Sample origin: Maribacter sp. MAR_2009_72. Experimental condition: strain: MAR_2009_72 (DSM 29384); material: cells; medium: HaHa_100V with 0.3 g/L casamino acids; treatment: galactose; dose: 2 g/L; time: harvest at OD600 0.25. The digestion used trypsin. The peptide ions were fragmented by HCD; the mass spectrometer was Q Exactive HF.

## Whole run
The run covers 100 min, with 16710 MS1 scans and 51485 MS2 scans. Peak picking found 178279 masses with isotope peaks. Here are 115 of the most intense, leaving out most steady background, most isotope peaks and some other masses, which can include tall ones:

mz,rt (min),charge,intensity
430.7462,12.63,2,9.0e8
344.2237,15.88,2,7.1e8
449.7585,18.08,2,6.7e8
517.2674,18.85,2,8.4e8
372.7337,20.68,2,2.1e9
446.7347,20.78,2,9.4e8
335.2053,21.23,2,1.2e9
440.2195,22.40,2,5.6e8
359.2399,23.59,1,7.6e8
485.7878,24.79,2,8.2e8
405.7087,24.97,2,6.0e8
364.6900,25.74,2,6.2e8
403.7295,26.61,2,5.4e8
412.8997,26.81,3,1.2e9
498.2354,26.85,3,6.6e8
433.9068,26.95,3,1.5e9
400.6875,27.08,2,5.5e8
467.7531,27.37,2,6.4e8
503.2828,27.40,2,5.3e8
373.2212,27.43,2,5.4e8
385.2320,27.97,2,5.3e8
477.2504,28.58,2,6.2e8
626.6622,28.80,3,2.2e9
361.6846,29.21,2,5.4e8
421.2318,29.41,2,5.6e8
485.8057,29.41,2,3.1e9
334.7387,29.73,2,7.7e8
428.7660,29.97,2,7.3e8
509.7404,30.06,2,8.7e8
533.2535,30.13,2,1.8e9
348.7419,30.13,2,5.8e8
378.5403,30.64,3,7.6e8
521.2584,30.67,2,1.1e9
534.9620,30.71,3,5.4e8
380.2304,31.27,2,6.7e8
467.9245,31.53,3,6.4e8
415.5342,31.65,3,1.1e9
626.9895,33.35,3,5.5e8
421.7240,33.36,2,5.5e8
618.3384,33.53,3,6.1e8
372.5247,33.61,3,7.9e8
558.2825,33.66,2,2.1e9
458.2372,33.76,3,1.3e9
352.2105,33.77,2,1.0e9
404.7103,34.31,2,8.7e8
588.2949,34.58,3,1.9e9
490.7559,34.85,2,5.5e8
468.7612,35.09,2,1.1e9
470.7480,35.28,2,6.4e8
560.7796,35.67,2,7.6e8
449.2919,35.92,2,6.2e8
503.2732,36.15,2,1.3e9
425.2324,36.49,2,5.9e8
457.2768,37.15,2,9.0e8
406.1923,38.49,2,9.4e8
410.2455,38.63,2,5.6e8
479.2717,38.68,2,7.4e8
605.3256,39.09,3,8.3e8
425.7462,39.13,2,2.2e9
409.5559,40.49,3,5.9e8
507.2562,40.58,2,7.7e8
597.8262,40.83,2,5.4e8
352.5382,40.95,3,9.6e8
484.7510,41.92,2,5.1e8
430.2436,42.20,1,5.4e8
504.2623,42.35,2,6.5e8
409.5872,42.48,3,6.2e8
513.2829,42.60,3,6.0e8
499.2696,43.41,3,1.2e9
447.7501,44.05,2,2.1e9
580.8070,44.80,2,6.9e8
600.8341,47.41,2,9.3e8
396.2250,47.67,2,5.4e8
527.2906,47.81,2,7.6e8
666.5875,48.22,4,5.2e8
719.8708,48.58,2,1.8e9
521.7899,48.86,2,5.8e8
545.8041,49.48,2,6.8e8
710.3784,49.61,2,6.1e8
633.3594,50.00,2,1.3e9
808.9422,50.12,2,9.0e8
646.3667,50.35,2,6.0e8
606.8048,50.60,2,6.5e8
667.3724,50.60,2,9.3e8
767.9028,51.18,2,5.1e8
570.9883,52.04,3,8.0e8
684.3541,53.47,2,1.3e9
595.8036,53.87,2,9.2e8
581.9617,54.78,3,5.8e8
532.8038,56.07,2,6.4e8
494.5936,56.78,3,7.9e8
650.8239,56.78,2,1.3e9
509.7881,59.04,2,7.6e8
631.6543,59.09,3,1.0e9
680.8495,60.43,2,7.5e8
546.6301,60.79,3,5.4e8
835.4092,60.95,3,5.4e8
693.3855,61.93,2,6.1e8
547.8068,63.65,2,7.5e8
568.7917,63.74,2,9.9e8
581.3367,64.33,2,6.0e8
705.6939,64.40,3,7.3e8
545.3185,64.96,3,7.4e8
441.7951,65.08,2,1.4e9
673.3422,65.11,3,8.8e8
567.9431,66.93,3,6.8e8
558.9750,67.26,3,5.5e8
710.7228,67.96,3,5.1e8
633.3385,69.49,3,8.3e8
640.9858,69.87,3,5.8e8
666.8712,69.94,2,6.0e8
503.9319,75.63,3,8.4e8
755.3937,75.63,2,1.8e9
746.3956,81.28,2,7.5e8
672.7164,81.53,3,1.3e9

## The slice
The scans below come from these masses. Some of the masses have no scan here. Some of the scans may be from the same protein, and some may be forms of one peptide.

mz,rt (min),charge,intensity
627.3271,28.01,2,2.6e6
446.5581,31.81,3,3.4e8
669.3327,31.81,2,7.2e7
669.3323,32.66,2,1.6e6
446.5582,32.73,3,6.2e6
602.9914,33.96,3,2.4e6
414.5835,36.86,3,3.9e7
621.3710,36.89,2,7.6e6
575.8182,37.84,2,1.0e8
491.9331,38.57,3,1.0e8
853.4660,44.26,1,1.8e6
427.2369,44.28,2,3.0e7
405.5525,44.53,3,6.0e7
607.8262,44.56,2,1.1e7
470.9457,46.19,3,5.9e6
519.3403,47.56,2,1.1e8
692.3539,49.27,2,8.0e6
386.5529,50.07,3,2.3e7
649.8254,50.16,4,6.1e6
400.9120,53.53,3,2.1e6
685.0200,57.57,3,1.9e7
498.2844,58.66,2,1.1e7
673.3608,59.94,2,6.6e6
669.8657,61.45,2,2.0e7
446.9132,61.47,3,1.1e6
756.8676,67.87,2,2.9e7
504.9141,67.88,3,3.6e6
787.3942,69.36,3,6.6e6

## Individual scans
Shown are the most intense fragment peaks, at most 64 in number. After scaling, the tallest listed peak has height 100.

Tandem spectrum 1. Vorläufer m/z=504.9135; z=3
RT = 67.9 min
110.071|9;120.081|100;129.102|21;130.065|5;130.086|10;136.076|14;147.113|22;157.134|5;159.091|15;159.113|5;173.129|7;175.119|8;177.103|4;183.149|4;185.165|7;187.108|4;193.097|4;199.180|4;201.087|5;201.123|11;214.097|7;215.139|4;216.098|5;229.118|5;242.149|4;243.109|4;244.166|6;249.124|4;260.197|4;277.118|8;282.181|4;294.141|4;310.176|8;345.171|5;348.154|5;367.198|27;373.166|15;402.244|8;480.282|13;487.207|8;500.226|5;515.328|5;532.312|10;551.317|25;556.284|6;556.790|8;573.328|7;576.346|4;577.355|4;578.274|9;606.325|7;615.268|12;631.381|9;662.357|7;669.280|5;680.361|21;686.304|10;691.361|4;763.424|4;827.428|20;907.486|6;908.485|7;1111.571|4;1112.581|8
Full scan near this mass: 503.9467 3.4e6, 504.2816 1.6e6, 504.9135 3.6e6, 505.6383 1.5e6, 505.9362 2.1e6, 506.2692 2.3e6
Suggested sequence: WWNQAFEAIGYK, probability 0.99
Source protein: Peptidase (SAMN05192540_2626, A0A1H4QN65, Maribacter dokdonensis)
Ions assigned:
Imm-F: 120.081
y1-H2O: 129.102
y1-NH3: 130.086
Imm-Y: 136.076
y1: 147.113
Imm-W: 159.091
internal EA: 201.087
internal AIG: 242.149
internal NQ: 243.109
internal FE-CO: 249.124
internal FE: 277.118
y2: 310.176
a2: 345.171
internal AFE: 348.154
y3: 367.198
b2: 373.166
y4: 480.282
b3: 487.207
internal WNQA: 500.226
y5: 551.317
b4: 615.268
b5-NH3: 669.280
y6: 680.361
b5: 686.304
y7: 827.428

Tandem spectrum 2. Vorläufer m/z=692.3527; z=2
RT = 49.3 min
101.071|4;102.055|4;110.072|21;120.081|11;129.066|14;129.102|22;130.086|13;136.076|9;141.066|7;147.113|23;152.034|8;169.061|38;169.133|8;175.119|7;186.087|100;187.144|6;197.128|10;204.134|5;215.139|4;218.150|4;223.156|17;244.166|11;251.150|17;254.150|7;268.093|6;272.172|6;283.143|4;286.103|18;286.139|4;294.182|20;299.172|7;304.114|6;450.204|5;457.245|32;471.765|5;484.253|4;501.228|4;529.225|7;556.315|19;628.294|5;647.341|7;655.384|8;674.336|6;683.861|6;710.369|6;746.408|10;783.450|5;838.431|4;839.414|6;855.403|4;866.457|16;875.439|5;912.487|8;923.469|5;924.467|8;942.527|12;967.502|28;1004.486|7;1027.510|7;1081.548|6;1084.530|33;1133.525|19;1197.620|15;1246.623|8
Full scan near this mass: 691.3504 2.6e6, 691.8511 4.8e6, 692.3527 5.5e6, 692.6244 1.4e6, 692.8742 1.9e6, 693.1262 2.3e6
Suggested sequence: GQLGDEQVVYFK with an M+1 precursor, probability 0.99
Source protein: Peptidase (SAMN05192540_2626, A0A1H4QN65, Maribacter dokdonensis)
Ions assigned:
Imm-Q: 101.071
Imm-E: 102.055
Imm-F: 120.081
y1-H2O: 129.102
y1-NH3: 130.086
Imm-Y: 136.076
y1: 147.113
b2-NH3: 169.061
b2: 186.087
internal LGD: 286.139
y2: 294.182
b3: 299.172
y3: 457.245
y4: 556.315
y5: 655.384
y6: 783.450
y7: 912.487
y8: 1027.510
y9: 1084.530
y10: 1197.620

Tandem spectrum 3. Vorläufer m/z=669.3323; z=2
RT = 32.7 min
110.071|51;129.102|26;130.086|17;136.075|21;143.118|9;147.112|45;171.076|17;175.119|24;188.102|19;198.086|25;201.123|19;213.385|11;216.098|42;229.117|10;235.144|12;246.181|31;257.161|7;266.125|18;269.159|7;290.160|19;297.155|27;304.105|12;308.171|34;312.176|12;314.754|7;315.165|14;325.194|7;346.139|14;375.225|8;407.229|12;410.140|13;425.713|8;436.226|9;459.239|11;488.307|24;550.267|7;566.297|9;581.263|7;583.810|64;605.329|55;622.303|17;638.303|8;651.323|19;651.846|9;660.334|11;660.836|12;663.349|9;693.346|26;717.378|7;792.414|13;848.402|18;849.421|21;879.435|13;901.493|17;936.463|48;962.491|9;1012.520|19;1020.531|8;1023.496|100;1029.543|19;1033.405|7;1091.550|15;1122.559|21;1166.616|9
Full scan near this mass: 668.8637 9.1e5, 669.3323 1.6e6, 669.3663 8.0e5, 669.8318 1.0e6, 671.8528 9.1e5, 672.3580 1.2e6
Suggested sequence: NTVSGSVAYFHR, probability 0.99
Ions assigned:
Imm-H: 110.071
Imm-Y: 136.075
y1: 175.119
a2: 188.102
b2-H2O: 198.086
internal TV: 201.123
b2: 216.098
b3-H2O: 297.155
y2: 312.176
b3: 315.165
y3: 459.239
y4: 622.303
precursor-H2O^2+: 660.334
precursor-H2O^2+ 13C: 660.836
y5: 693.346
y6: 792.414
y8: 936.463
y9: 1023.496
y10: 1122.559

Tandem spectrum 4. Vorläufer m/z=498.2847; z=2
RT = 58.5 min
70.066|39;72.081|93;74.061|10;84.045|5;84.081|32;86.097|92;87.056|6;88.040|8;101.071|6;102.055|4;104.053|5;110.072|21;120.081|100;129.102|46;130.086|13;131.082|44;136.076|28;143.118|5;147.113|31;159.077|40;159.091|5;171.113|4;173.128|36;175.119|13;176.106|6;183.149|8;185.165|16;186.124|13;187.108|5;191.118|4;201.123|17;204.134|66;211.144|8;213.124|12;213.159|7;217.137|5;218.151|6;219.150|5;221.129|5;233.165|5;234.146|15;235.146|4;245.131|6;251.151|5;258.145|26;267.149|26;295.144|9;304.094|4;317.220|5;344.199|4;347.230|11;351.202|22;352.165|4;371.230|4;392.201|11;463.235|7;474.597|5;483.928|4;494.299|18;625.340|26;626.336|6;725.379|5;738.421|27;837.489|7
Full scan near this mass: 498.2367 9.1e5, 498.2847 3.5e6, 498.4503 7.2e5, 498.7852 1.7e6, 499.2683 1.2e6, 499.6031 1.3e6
Suggested sequence: SAVLMFLSK, probability 0.99
Ions assigned:
Imm-V: 72.081
Imm-K-NH3: 84.081
Imm-L/I: 86.097
Imm-M: 104.053
Imm-F: 120.081
y1-H2O: 129.102
y1-NH3: 130.086
a2: 131.082
internal AV-CO: 143.118
y1: 147.113
b2: 159.077
internal AV: 171.113
internal LS-CO: 173.128
internal VL-CO: 185.165
internal LS: 201.123
internal VL: 213.159
internal LM-CO: 217.137
y2: 234.146
internal LM: 245.131
b3: 258.145
internal VLM: 344.199
y3: 347.230
b4: 371.230
internal LMF: 392.201
y4: 494.299
y5: 625.340
y6: 738.421
y7: 837.489

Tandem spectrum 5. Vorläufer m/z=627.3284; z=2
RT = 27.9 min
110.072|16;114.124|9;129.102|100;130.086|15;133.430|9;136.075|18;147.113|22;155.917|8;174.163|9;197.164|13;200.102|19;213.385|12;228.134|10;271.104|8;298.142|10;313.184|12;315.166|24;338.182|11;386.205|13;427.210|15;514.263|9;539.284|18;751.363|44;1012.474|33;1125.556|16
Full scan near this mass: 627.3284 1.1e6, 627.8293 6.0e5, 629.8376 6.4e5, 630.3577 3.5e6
Suggested sequence: KIFNPDTGAYK, probability 0.95
Source protein: Zinc metalloprotease (SAMN05192545_3154, A0ABY0UVQ9, Maribacter dokdonensis)
Ions assigned:
y1-H2O: 129.102
y1-NH3: 130.086
Imm-Y: 136.075
y1: 147.113
y5: 539.284
y7: 751.363
y9: 1012.474
y10: 1125.556

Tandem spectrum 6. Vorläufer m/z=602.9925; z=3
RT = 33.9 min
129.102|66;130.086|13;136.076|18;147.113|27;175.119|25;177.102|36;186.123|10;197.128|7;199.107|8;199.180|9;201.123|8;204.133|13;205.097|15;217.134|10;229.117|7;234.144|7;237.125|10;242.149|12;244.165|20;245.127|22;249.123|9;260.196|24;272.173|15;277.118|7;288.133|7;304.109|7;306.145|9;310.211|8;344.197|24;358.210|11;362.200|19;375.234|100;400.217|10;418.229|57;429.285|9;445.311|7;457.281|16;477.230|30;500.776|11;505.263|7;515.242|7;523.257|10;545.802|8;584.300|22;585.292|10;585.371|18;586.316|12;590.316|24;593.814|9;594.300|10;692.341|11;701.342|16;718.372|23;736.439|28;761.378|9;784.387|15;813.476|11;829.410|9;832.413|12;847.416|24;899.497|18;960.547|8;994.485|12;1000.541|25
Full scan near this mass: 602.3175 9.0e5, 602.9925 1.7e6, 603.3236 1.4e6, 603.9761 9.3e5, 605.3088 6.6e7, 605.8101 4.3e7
Suggested sequence: KKPTLSGTFEQIDGTGK, probability 0.99
Ions assigned:
b2^2+: 129.102
y1-NH3: 130.086
y1: 147.113
y2-H2O: 186.123
y2: 204.133
internal GTF-H2O: 288.133
internal GTF: 306.145
y4-H2O: 344.197
y4: 362.200
y5: 477.230
y6: 590.316
y7-NH3: 701.342
y7: 718.372
b8: 813.476
y8-H2O: 829.410
y8: 847.416
b9: 960.547
y9: 994.485

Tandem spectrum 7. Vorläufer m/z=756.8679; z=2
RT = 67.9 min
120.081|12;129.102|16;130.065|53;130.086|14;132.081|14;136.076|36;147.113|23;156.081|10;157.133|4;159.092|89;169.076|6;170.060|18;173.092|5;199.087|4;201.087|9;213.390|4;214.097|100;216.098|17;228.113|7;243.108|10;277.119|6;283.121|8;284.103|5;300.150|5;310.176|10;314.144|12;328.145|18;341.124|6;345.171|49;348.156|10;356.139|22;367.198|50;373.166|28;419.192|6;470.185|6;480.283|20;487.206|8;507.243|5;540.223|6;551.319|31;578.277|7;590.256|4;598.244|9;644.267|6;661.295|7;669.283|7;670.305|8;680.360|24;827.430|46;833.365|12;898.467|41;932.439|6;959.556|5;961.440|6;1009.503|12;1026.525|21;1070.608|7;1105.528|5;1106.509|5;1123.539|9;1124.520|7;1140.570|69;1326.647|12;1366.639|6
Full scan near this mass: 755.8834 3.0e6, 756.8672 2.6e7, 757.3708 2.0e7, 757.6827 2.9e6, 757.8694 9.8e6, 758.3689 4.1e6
Same neutral mass as scan 1, in a different charge state and at about the same time. Recurring here: scan 1's b3, y1, y2, y3, y4, y5, y6 and y7.
Suggested sequence: WWNQAFEAIGYK, probability 0.99
Source protein: Peptidase (SAMN05192540_2626, A0A1H4QN65, Maribacter dokdonensis)
Ions assigned:
Imm-F: 120.081
y1-H2O: 129.102
y1-NH3: 130.086
Imm-Y: 136.076
y1: 147.113
Imm-W: 159.092
internal EA-CO: 173.092
internal EA: 201.087
internal NQ: 243.108
internal FE: 277.119
y2: 310.176
internal NQA: 314.144
a2: 345.171
internal AFE: 348.156
y3: 367.198
b2: 373.166
internal AFEA: 419.192
b3-NH3: 470.185
y4: 480.283
b3: 487.206
y5: 551.319
b4-NH3: 598.244
b5-NH3: 669.283
y6: 680.360
y7: 827.430
b6: 833.365
y8: 898.467
y9-NH3: 1009.503
y9: 1026.525
y10-NH3: 1123.539
y10: 1140.570
y11: 1326.647

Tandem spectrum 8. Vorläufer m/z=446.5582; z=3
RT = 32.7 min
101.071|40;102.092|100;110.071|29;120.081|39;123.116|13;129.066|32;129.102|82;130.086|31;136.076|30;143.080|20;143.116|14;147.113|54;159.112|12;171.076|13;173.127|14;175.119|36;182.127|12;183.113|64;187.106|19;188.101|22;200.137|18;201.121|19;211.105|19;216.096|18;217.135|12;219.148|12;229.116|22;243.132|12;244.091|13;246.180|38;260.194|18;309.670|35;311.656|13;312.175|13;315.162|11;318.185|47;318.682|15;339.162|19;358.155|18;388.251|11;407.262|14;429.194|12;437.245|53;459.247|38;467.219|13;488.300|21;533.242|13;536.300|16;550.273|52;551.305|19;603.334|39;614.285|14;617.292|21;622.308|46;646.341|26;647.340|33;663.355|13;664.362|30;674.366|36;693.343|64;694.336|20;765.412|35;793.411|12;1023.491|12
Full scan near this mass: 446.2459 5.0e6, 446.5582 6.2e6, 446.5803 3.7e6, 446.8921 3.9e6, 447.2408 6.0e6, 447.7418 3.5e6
Same neutral mass as scan 3, in a different charge state and at about the same time. Shared peaks include that scan's b2, b3, y1, y2, y3, y4, y5 and y9.
Suggested sequence: NTVSGSVAYFHR, probability 0.99
Ions assigned:
Imm-H: 110.071
Imm-F: 120.081
Imm-Y: 136.076
y1: 175.119
a2: 188.101
b2: 216.096
y4^2+: 311.656
y2: 312.175
b3: 315.162
y3: 459.247
y4: 622.308
y5: 693.343
y9: 1023.491

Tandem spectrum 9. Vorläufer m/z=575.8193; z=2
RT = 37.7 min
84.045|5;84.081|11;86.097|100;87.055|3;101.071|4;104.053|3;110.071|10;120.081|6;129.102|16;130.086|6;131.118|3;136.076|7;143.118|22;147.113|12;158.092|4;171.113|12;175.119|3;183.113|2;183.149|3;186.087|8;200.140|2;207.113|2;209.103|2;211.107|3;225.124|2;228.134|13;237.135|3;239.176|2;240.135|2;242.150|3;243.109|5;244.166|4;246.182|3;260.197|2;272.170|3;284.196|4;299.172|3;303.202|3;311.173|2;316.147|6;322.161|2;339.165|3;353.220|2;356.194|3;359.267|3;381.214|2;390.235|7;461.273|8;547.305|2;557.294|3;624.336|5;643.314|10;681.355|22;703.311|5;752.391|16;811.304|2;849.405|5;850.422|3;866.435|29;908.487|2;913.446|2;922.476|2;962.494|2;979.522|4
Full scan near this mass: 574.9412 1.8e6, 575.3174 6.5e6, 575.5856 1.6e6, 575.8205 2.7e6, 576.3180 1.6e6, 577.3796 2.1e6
Suggested sequence: GLINAGYASGVK with an M+1 precursor, probability 0.99
Ions assigned:
Imm-K-NH3: 84.081
Imm-L/I: 86.097
Imm-N: 87.055
y1-H2O: 129.102
y1-NH3: 130.086
Imm-Y: 136.076
a2: 143.118
y1: 147.113
internal NA-CO: 158.092
b2: 171.113
internal NA: 186.087
internal IN-CO: 200.140
internal IN: 228.134
internal NAG: 243.109
y2: 246.182
b3: 284.196
internal INA: 299.172
y3: 303.202
internal INAG: 356.194
b4-NH3: 381.214
y4: 390.235
y5: 461.273
y6: 624.336
y7: 681.355
y8: 752.391
y9-NH3: 849.405
y9: 866.435
y10-NH3: 962.494
y10: 979.522

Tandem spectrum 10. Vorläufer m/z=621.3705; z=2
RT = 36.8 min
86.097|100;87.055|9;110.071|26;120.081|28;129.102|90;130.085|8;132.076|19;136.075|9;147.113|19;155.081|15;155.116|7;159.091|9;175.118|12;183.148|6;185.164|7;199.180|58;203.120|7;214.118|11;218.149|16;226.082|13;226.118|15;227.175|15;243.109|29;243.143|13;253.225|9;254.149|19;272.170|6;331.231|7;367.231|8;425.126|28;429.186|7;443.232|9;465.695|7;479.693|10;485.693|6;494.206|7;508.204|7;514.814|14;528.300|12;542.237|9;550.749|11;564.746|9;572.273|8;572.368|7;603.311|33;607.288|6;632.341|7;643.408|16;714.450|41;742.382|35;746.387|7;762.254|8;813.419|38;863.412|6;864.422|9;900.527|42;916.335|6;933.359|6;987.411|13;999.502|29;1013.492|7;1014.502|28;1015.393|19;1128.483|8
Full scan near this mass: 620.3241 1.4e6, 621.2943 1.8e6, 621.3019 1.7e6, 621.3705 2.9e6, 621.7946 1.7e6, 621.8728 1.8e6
Suggested sequence: VNKWAAGALLAK, probability 0.99
Ions assigned:
Imm-L/I: 86.097
Imm-N: 87.055
y1-H2O: 129.102
y1-NH3: 130.085
y1: 147.113
Imm-W: 159.091
b2: 214.118
y2: 218.149
y3: 331.231
y10^2+: 514.814
y6: 572.368
y7: 643.408
y8: 714.450
y9: 900.527
Apparently also in the isolation window: NQWAGLEGNPR (2+, m/z 621.31): y1 175.118, b2 243.109, y2 272.170, b3 429.186, y4 443.232, y5 572.273, y7 742.382, y8 813.419, y9 999.502

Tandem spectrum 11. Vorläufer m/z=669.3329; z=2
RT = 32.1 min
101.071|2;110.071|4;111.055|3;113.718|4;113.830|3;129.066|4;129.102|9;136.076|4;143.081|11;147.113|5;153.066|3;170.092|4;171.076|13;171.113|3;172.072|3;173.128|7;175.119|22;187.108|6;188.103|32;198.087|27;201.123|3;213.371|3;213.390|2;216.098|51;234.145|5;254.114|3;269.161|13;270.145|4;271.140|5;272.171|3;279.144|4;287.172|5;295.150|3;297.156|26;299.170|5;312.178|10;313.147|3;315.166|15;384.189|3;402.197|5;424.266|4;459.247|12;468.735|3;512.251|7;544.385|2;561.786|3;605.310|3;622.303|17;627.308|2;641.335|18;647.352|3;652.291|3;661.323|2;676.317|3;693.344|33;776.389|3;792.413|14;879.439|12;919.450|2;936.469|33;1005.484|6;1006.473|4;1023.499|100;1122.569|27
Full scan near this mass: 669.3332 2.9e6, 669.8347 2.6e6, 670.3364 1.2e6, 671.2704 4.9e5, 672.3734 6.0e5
Same precursor as scan 3. Recurring here: scan 3's y2, y3, y4, y5, y6, y8, y9 and y10.
Suggested sequence: NTVSGSVAYFHR, probability 0.99
Ions assigned:
Imm-H: 110.071
Imm-Y: 136.076
internal VA: 171.113
internal TV-CO: 173.128
y1: 175.119
internal VS: 187.108
a2: 188.103
b2-H2O: 198.087
internal TV: 201.123
b2: 216.098
a3: 287.172
y2-NH3: 295.150
b3-H2O: 297.156
y2: 312.178
b3: 315.166
b4-H2O: 384.189
b4: 402.197
y3: 459.247
y8^2+: 468.735
y9^2+: 512.251
y10^2+: 561.786
y4: 622.303
b7-H2O: 627.308
y5-NH3: 676.317
y5: 693.344
y6: 792.413
y7: 879.439
y8-NH3: 919.450
y8: 936.469
y9-H2O: 1005.484
y9-NH3: 1006.473
y9: 1023.499
y10: 1122.569

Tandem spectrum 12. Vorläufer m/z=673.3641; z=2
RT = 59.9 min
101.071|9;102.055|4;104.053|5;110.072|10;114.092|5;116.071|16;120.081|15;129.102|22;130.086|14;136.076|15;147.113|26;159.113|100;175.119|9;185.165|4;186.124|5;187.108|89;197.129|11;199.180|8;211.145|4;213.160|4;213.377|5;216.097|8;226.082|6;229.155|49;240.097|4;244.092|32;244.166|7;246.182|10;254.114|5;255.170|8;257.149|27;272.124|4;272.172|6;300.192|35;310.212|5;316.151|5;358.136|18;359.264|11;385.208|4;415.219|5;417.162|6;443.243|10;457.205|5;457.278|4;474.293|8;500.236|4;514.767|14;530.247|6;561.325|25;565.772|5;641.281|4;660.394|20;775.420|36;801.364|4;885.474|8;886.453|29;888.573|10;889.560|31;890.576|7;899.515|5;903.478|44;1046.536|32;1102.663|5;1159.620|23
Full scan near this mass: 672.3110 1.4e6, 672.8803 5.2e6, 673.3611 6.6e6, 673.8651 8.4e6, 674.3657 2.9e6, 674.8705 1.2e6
Suggested sequence: SVLE[Methyl]QDVSDLVK, probability 0.90
Ions assigned:
Imm-Q: 101.071
y1-H2O: 129.102
y1-NH3: 130.086
y1: 147.113
a2: 159.113
internal VL-CO: 185.165
b2: 187.108
internal VL: 213.160
internal QD-CO: 216.097
y2-NH3: 229.155
internal QD: 244.092
y2: 246.182
internal E[Methyl]Q-H2O: 254.114
internal LE[Methyl]: 257.149
internal E[Methyl]Q: 272.124
b3: 300.192
internal SDL: 316.151
y3: 359.264
internal LE[Methyl]Q: 385.208
internal VSDL: 415.219
internal DVSD: 417.162
y4: 474.293
internal LE[Methyl]QD: 500.236
y9-H2O^2+: 514.767
y5: 561.325
y6: 660.394
y7: 775.420
y8-H2O: 885.474
y8-NH3: 886.453
y8: 903.478
y9: 1046.536
y10: 1159.620

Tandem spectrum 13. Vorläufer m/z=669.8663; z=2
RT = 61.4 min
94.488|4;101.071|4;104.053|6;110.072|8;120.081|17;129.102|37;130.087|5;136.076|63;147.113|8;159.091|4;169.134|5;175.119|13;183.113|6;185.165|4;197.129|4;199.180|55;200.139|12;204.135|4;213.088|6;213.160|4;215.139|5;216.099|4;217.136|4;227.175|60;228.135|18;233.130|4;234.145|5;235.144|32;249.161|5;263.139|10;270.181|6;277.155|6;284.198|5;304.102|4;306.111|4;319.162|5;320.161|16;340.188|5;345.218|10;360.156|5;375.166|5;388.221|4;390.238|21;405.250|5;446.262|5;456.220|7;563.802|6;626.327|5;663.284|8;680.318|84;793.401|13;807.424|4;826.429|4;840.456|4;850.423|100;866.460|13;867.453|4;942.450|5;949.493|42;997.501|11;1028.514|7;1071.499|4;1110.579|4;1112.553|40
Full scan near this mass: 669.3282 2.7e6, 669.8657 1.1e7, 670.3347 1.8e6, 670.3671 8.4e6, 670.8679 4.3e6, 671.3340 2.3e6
Suggested sequence: LLYVGLPYNMR, probability 0.99
Ions assigned:
Imm-M: 104.053
Imm-Y: 136.076
y1: 175.119
a2: 199.180
b2: 227.175
internal YV-CO: 235.144
internal LY-CO: 249.161
internal YV: 263.139
internal VGL: 270.181
internal LY: 277.155
internal YVG: 320.161
internal PYN: 375.166
b3: 390.238
y5-NH3: 663.284
y5: 680.318
y6: 793.401
y7: 850.423
y8: 949.493
y9: 1112.553
Apparently also in the isolation window: AGVLMSSFVAEVK (2+, m/z 669.36): y1 147.113, b3 228.135, y4 446.262, y8 866.460, y9 997.501, y10 1110.579

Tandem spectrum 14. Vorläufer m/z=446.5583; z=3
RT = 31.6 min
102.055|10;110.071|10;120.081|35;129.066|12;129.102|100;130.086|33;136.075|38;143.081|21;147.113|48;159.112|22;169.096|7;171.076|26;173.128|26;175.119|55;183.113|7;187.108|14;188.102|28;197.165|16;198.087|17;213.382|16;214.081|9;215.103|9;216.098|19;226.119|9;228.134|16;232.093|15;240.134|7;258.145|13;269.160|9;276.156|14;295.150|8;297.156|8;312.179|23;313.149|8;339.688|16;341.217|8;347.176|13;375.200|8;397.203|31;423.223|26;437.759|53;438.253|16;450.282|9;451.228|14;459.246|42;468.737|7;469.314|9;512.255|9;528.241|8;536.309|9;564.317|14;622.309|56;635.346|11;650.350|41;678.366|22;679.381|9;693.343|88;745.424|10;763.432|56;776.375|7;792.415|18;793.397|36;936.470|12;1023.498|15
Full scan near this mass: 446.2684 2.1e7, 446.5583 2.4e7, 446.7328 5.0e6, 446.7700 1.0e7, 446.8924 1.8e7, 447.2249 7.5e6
Same precursor as scan 8. Recurring here: scan 8's b2, y1, y2, y3, y4, y5 and y9.
Suggested sequence: NTVSGSVAYFHR, probability 0.99
Ions assigned:
Imm-H: 110.071
Imm-F: 120.081
Imm-Y: 136.075
y1: 175.119
a2: 188.102
b2-H2O: 198.087
internal SGS-H2O: 214.081
b2: 216.098
internal SGS: 232.093
internal SVA-H2O: 240.134
internal SVA: 258.145
y2-NH3: 295.150
b3-H2O: 297.156
y2: 312.179
y5^2+: 347.176
y3: 459.246
y8^2+: 468.737
y9^2+: 512.255
b6-H2O: 528.241
y4: 622.309
y5: 693.343
y6: 792.415
y8: 936.470
y9: 1023.498
Apparently also in the isolation window: KLNIFEK (2+, m/z 446.27): y1 147.113, y2 276.156, y3 423.223, b4 469.314, y4 536.309, y5 650.350, b6 745.424, y6 763.432

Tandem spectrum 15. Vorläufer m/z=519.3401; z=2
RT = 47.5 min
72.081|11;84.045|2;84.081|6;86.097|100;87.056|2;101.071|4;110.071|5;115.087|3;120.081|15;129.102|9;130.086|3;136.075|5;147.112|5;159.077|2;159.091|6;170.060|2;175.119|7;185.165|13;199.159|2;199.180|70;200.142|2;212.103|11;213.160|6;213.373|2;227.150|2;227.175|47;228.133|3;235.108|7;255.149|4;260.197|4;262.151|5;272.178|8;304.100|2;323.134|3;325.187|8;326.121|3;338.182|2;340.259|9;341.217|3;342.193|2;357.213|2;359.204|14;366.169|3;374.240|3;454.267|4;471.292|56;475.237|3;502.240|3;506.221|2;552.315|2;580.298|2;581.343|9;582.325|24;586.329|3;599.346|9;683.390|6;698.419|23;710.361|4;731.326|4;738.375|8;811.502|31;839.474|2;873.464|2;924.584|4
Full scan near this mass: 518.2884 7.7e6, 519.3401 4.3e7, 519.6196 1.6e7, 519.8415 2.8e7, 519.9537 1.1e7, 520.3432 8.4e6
Suggested sequence: LLLVQPNLK, probability 0.99
Source protein: Peptidase (SAMN05192540_2626, A0A1H4QN65, Maribacter dokdonensis)
Ions assigned:
Imm-V: 72.081
Imm-Q-NH3: 84.045
Imm-K-NH3: 84.081
Imm-L/I: 86.097
Imm-N: 87.056
Imm-Q: 101.071
y1-H2O: 129.102
y1-NH3: 130.086
y1: 147.112
internal LV-CO: 185.165
a2: 199.180
internal PN: 212.103
internal LV: 213.160
b2: 227.175
internal VQ: 228.133
y2: 260.197
internal VQP: 325.187
b3: 340.259
internal LVQ: 341.217
y3-NH3: 357.213
y3: 374.240
y4-NH3: 454.267
y4: 471.292
y5-NH3: 582.325
y5: 599.346
y6: 698.419
y7: 811.502
y8: 924.584

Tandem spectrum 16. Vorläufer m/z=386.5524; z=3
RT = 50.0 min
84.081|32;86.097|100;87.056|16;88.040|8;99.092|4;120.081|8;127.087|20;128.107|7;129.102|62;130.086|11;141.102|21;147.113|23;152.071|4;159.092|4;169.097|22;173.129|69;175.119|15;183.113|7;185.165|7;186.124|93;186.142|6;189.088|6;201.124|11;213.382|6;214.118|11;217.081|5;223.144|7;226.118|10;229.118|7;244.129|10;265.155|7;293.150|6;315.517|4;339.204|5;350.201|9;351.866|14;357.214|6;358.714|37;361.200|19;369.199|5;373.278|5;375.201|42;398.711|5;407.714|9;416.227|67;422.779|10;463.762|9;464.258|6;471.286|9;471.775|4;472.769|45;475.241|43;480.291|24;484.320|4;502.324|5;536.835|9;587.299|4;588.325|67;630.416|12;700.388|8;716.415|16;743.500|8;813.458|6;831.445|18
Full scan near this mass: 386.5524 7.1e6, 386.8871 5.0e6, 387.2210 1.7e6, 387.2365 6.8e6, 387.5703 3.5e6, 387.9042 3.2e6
Suggested sequence: NVLDKLNWR, probability 0.99
Ions assigned:
Imm-K-NH3: 84.081
Imm-L/I: 86.097
a1: 87.056
Imm-D: 88.040
Imm-W: 159.092
y1: 175.119
a2: 186.124
b2: 214.118
internal LD: 229.118
internal DK: 244.129
y7^3+: 315.517
y5-NH3^2+: 350.201
internal LDK: 357.214
y5^2+: 358.714
y2: 361.200
y6-NH3^2+: 407.714
y6^2+: 416.227
y7-H2O^2+: 463.762
y7-NH3^2+: 464.258
y7^2+: 472.769
y3: 475.241
y4: 588.325
y5: 716.415
y6: 831.445
Apparently also in the isolation window: SIDTLKELIK (3+, m/z 387.24): y1 147.113, b2 201.124, y3 373.278, y4 502.324, y5 630.416, y6 743.500

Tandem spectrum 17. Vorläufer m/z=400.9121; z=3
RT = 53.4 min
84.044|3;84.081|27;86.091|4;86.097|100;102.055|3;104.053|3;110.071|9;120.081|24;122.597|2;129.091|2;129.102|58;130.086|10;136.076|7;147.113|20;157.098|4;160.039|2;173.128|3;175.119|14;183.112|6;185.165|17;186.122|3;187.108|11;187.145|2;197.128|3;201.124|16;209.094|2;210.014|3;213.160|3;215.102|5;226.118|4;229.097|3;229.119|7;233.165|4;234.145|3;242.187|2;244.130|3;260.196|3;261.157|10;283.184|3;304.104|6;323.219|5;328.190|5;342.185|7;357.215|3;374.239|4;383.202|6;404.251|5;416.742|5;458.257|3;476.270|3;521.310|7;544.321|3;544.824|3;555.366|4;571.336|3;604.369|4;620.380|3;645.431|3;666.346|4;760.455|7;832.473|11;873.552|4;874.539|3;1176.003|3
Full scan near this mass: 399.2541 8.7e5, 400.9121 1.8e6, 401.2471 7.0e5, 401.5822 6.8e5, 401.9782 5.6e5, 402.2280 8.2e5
Suggested sequence: LDVLDLKGISK, probability 0.99
Ions assigned:
Imm-K-NH3: 84.081
Imm-L/I: 86.097
y1-H2O: 129.102
y1-NH3: 130.086
y1: 147.113
a2: 201.124
b2: 229.119
y2: 234.145
y6^2+: 323.219
b3: 328.190
internal DLK: 357.215
y4: 404.251
y10^2+: 544.321
y10^2+ 13C: 544.824
y6: 645.431
y7: 760.455

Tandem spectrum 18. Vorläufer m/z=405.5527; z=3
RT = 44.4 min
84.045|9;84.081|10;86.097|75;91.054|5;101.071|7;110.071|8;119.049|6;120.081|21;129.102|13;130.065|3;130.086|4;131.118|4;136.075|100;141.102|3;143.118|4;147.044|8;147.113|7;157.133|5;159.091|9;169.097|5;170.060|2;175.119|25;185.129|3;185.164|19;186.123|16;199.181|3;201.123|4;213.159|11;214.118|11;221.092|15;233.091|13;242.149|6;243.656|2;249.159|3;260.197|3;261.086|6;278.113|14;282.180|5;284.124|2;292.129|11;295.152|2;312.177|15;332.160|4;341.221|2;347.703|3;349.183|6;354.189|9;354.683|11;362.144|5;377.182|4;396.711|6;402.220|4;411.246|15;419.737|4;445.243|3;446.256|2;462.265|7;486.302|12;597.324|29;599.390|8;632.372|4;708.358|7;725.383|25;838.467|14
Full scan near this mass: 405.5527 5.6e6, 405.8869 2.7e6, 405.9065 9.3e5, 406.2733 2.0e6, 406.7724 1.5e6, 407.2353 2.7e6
Suggested sequence: YNVIQWVHR, probability 0.99
Source protein: Peptidase (SAMN05192540_2626, A0A1H4QN65, Maribacter dokdonensis)
Ions assigned:
Imm-Q-NH3: 84.045
Imm-L/I: 86.097
Imm-Q: 101.071
Imm-H: 110.071
Imm-Y: 136.075
Imm-W: 159.091
y1: 175.119
internal VI-CO: 185.164
internal NV-CO: 186.123
internal VI: 213.159
internal NV: 214.118
internal IQ: 242.149
b2-NH3: 261.086
b2: 278.113
y2-NH3: 295.152
y2: 312.177
internal VIQ: 341.221
a3: 349.183
y5-NH3^2+: 354.683
b3: 377.182
y3: 411.246
y6^2+: 419.737
y4: 597.324
y5-NH3: 708.358
y5: 725.383
y6: 838.467

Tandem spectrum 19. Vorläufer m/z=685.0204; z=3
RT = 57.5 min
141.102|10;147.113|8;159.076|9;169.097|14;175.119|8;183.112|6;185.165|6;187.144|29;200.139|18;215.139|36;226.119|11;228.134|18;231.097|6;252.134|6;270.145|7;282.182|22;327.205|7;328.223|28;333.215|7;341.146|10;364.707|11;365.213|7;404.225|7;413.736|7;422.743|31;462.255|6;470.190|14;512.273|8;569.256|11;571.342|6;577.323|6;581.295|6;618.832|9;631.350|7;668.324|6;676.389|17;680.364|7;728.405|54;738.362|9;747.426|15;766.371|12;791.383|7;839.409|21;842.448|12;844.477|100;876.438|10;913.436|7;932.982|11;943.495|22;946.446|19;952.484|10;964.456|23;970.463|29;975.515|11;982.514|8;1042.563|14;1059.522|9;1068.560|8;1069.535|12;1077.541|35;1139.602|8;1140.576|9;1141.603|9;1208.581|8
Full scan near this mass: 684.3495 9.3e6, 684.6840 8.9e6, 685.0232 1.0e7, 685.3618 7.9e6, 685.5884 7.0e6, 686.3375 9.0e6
Suggested sequence: KFLGMEGGGSLMPATIESVK with an M+1 precursor, probability 0.90
Ions assigned:
y1: 147.113
internal PAT-H2O: 252.134
internal PAT: 270.145
y3: 333.215
y7-H2O^2+: 365.213
y8-H2O^2+: 413.736
y8^2+: 422.743
y4: 462.255
internal PATIE: 512.273
b5: 577.323
y6: 676.389
y7: 747.426
y8: 844.477
b10-H2O: 946.446
b10: 964.456
y9: 975.515
b11-H2O: 1059.522
b11: 1077.541
b12: 1208.581

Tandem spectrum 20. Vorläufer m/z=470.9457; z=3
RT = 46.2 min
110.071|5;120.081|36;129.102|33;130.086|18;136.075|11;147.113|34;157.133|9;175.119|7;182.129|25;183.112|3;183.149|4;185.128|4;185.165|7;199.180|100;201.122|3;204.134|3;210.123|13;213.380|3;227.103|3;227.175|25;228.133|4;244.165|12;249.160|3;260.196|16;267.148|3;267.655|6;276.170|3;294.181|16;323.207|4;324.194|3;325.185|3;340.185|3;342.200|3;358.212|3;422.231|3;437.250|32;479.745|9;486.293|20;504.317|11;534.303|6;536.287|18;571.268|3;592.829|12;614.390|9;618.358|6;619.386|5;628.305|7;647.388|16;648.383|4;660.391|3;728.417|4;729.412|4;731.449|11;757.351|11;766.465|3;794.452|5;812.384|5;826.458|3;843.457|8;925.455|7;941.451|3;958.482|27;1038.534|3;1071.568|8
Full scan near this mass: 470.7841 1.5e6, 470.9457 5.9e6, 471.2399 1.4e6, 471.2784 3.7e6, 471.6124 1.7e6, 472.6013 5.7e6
Suggested sequence: LIILDNDKPEIK, probability 0.99
Ions assigned:
y1-H2O: 129.102
y1-NH3: 130.086
y1: 147.113
a2: 199.180
internal PE: 227.103
b2: 227.175
y2: 260.196
internal PEI: 340.185
internal ILD: 342.200
y7^2+: 422.231
y8^2+: 479.745
y4: 486.293
y9^2+: 536.287
y10^2+: 592.829
y5: 614.390
y6: 729.412
y7: 843.457
y8-NH3: 941.451
y8: 958.482
y9: 1071.568

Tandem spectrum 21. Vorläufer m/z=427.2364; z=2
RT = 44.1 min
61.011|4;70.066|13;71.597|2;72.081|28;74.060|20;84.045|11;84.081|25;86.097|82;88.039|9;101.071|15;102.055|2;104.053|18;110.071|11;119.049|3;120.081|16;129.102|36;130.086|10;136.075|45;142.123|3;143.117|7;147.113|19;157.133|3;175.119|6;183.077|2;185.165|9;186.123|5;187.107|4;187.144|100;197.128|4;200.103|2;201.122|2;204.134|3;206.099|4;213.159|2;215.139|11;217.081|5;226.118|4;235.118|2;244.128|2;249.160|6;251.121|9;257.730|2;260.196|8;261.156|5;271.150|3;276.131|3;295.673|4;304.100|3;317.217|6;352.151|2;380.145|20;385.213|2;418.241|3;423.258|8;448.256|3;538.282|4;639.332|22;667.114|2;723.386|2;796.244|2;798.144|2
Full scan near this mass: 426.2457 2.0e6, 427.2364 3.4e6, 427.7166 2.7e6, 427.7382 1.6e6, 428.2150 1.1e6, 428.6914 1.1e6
Suggested sequence: TLTDYIK, probability 0.90
Source protein: Zinc metalloprotease (SAMN05192545_3154, A0ABY0UVQ9, Maribacter dokdonensis)
Ions assigned:
a1: 74.060
Imm-K-NH3: 84.081
Imm-L/I: 86.097
Imm-D: 88.039
y1-H2O: 129.102
y1-NH3: 130.086
Imm-Y: 136.075
y1: 147.113
a2: 187.144
b2-H2O: 197.128
b2: 215.139
internal TD: 217.081
y2: 260.196
internal TDY: 380.145
y3: 423.258
y4: 538.282
y5: 639.332

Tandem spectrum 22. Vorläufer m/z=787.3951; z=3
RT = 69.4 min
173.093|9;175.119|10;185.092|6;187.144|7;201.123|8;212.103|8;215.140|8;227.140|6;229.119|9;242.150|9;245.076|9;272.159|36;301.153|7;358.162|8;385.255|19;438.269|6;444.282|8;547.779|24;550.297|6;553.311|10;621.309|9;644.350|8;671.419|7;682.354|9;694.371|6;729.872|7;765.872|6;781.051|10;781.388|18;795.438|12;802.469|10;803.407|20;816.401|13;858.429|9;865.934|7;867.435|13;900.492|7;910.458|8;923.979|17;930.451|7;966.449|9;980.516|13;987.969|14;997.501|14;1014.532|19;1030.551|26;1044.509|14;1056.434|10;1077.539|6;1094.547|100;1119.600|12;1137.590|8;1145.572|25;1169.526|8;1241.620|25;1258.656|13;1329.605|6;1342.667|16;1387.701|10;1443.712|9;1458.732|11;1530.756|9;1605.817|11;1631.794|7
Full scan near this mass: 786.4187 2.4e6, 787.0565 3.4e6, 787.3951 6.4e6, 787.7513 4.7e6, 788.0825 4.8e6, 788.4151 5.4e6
Suggested sequence: TGILDEVTSTTFPSDIESYRK with an M+1 precursor, probability 0.99
Ions assigned:
internal PS: 185.092
internal VT: 201.123
internal LD: 229.119
internal DE: 245.076
b3: 272.159
internal LDE: 358.162
y9^2+: 547.779
y4: 553.311
y10^2+: 621.309
y5: 682.354
y13^2+: 765.872
precursor-H2O^3+: 781.051
precursor-NH3^3+: 781.388
y6: 795.438
y14^2+: 816.401
y15^2+: 865.934
y7: 910.458
y16^2+: 930.451
y17^2+: 987.969
y8: 997.501
y18^2+: 1044.509
y9: 1094.547
y10: 1241.620
y11: 1342.667
y12: 1443.712
y13: 1530.756
y14: 1631.794

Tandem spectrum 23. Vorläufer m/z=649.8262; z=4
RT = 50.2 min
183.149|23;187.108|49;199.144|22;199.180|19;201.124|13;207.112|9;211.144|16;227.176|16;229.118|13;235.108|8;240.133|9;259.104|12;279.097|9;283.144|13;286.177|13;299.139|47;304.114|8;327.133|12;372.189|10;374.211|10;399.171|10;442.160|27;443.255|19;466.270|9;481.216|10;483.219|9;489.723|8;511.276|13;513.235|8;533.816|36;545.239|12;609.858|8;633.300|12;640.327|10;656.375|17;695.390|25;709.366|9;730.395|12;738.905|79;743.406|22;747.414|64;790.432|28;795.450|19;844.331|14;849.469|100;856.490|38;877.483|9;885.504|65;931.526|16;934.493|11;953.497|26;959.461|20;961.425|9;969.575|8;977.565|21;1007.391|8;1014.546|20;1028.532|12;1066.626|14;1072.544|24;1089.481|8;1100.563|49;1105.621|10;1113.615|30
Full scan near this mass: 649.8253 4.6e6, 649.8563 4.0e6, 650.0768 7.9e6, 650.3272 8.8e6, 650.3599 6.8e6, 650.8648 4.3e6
Suggested sequence: FYDVSTDYKSGNLQKPLQAQHR with an M+1 precursor, probability 0.90
Ions assigned:
internal SGN: 259.104
a2: 283.144
internal STD: 304.114
internal SGNL: 372.189
y4: 511.276
y10^2+: 609.858
y12^2+: 695.390
y13-NH3^2+: 730.395
y13^2+: 738.905
y7: 849.469
y8: 977.565
y9: 1105.621

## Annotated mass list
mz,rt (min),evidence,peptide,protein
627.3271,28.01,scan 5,KIFNPDTGAYK,Zinc metalloprotease (A0ABY0UVQ9)
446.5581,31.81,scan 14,NTVSGSVAYFHR,-
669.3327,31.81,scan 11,NTVSGSVAYFHR,-
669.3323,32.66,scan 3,NTVSGSVAYFHR,-
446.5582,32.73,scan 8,NTVSGSVAYFHR,-
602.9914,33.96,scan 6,KKPTLSGTFEQIDGTGK,-
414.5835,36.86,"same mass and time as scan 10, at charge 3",VNKWAAGALLAK,-
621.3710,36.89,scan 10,VNKWAAGALLAK,-
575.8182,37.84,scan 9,GLINAGYASGVK with an M+1 precursor,-
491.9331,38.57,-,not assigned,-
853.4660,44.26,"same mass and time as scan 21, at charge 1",TLTDYIK,Zinc metalloprotease (A0ABY0UVQ9)
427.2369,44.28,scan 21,TLTDYIK,Zinc metalloprotease (A0ABY0UVQ9)
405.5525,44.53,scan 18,YNVIQWVHR,Peptidase (A0A1H4QN65)
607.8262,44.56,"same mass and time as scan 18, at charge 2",YNVIQWVHR,Peptidase (A0A1H4QN65)
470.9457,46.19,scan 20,LIILDNDKPEIK,-
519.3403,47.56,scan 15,LLLVQPNLK,Peptidase (A0A1H4QN65)
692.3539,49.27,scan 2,GQLGDEQVVYFK with an M+1 precursor,Peptidase (A0A1H4QN65)
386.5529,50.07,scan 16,NVLDKLNWR,-
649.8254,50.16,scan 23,FYDVSTDYKSGNLQKPLQAQHR with an M+1 precursor,-
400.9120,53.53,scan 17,LDVLDLKGISK,-
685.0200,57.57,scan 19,KFLGMEGGGSLMPATIESVK with an M+1 precursor,-
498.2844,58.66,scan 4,SAVLMFLSK,-
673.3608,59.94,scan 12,SVLE[Methyl]QDVSDLVK,-
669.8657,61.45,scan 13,LLYVGLPYNMR,-
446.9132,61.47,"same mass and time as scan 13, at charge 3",LLYVGLPYNMR,-
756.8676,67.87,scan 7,WWNQAFEAIGYK,Peptidase (A0A1H4QN65)
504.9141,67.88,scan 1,WWNQAFEAIGYK,Peptidase (A0A1H4QN65)
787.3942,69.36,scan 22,TGILDEVTSTTFPSDIESYRK with an M+1 precursor,-

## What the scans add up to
- Scans 1, 2, 7, 15 and 18: 4 peptides of Peptidase (SAMN05192540_2626, A0A1H4QN65, Maribacter dokdonensis). These scans cover residues 79-90, 96-104, 306-317 and 336-344 of its 801 residues.
- Scans 5 and 21: 2 peptides of Zinc metalloprotease (SAMN05192545_3154, A0ABY0UVQ9, Maribacter dokdonensis). These scans cover residues 335-341 and 345-355 of its 450 residues.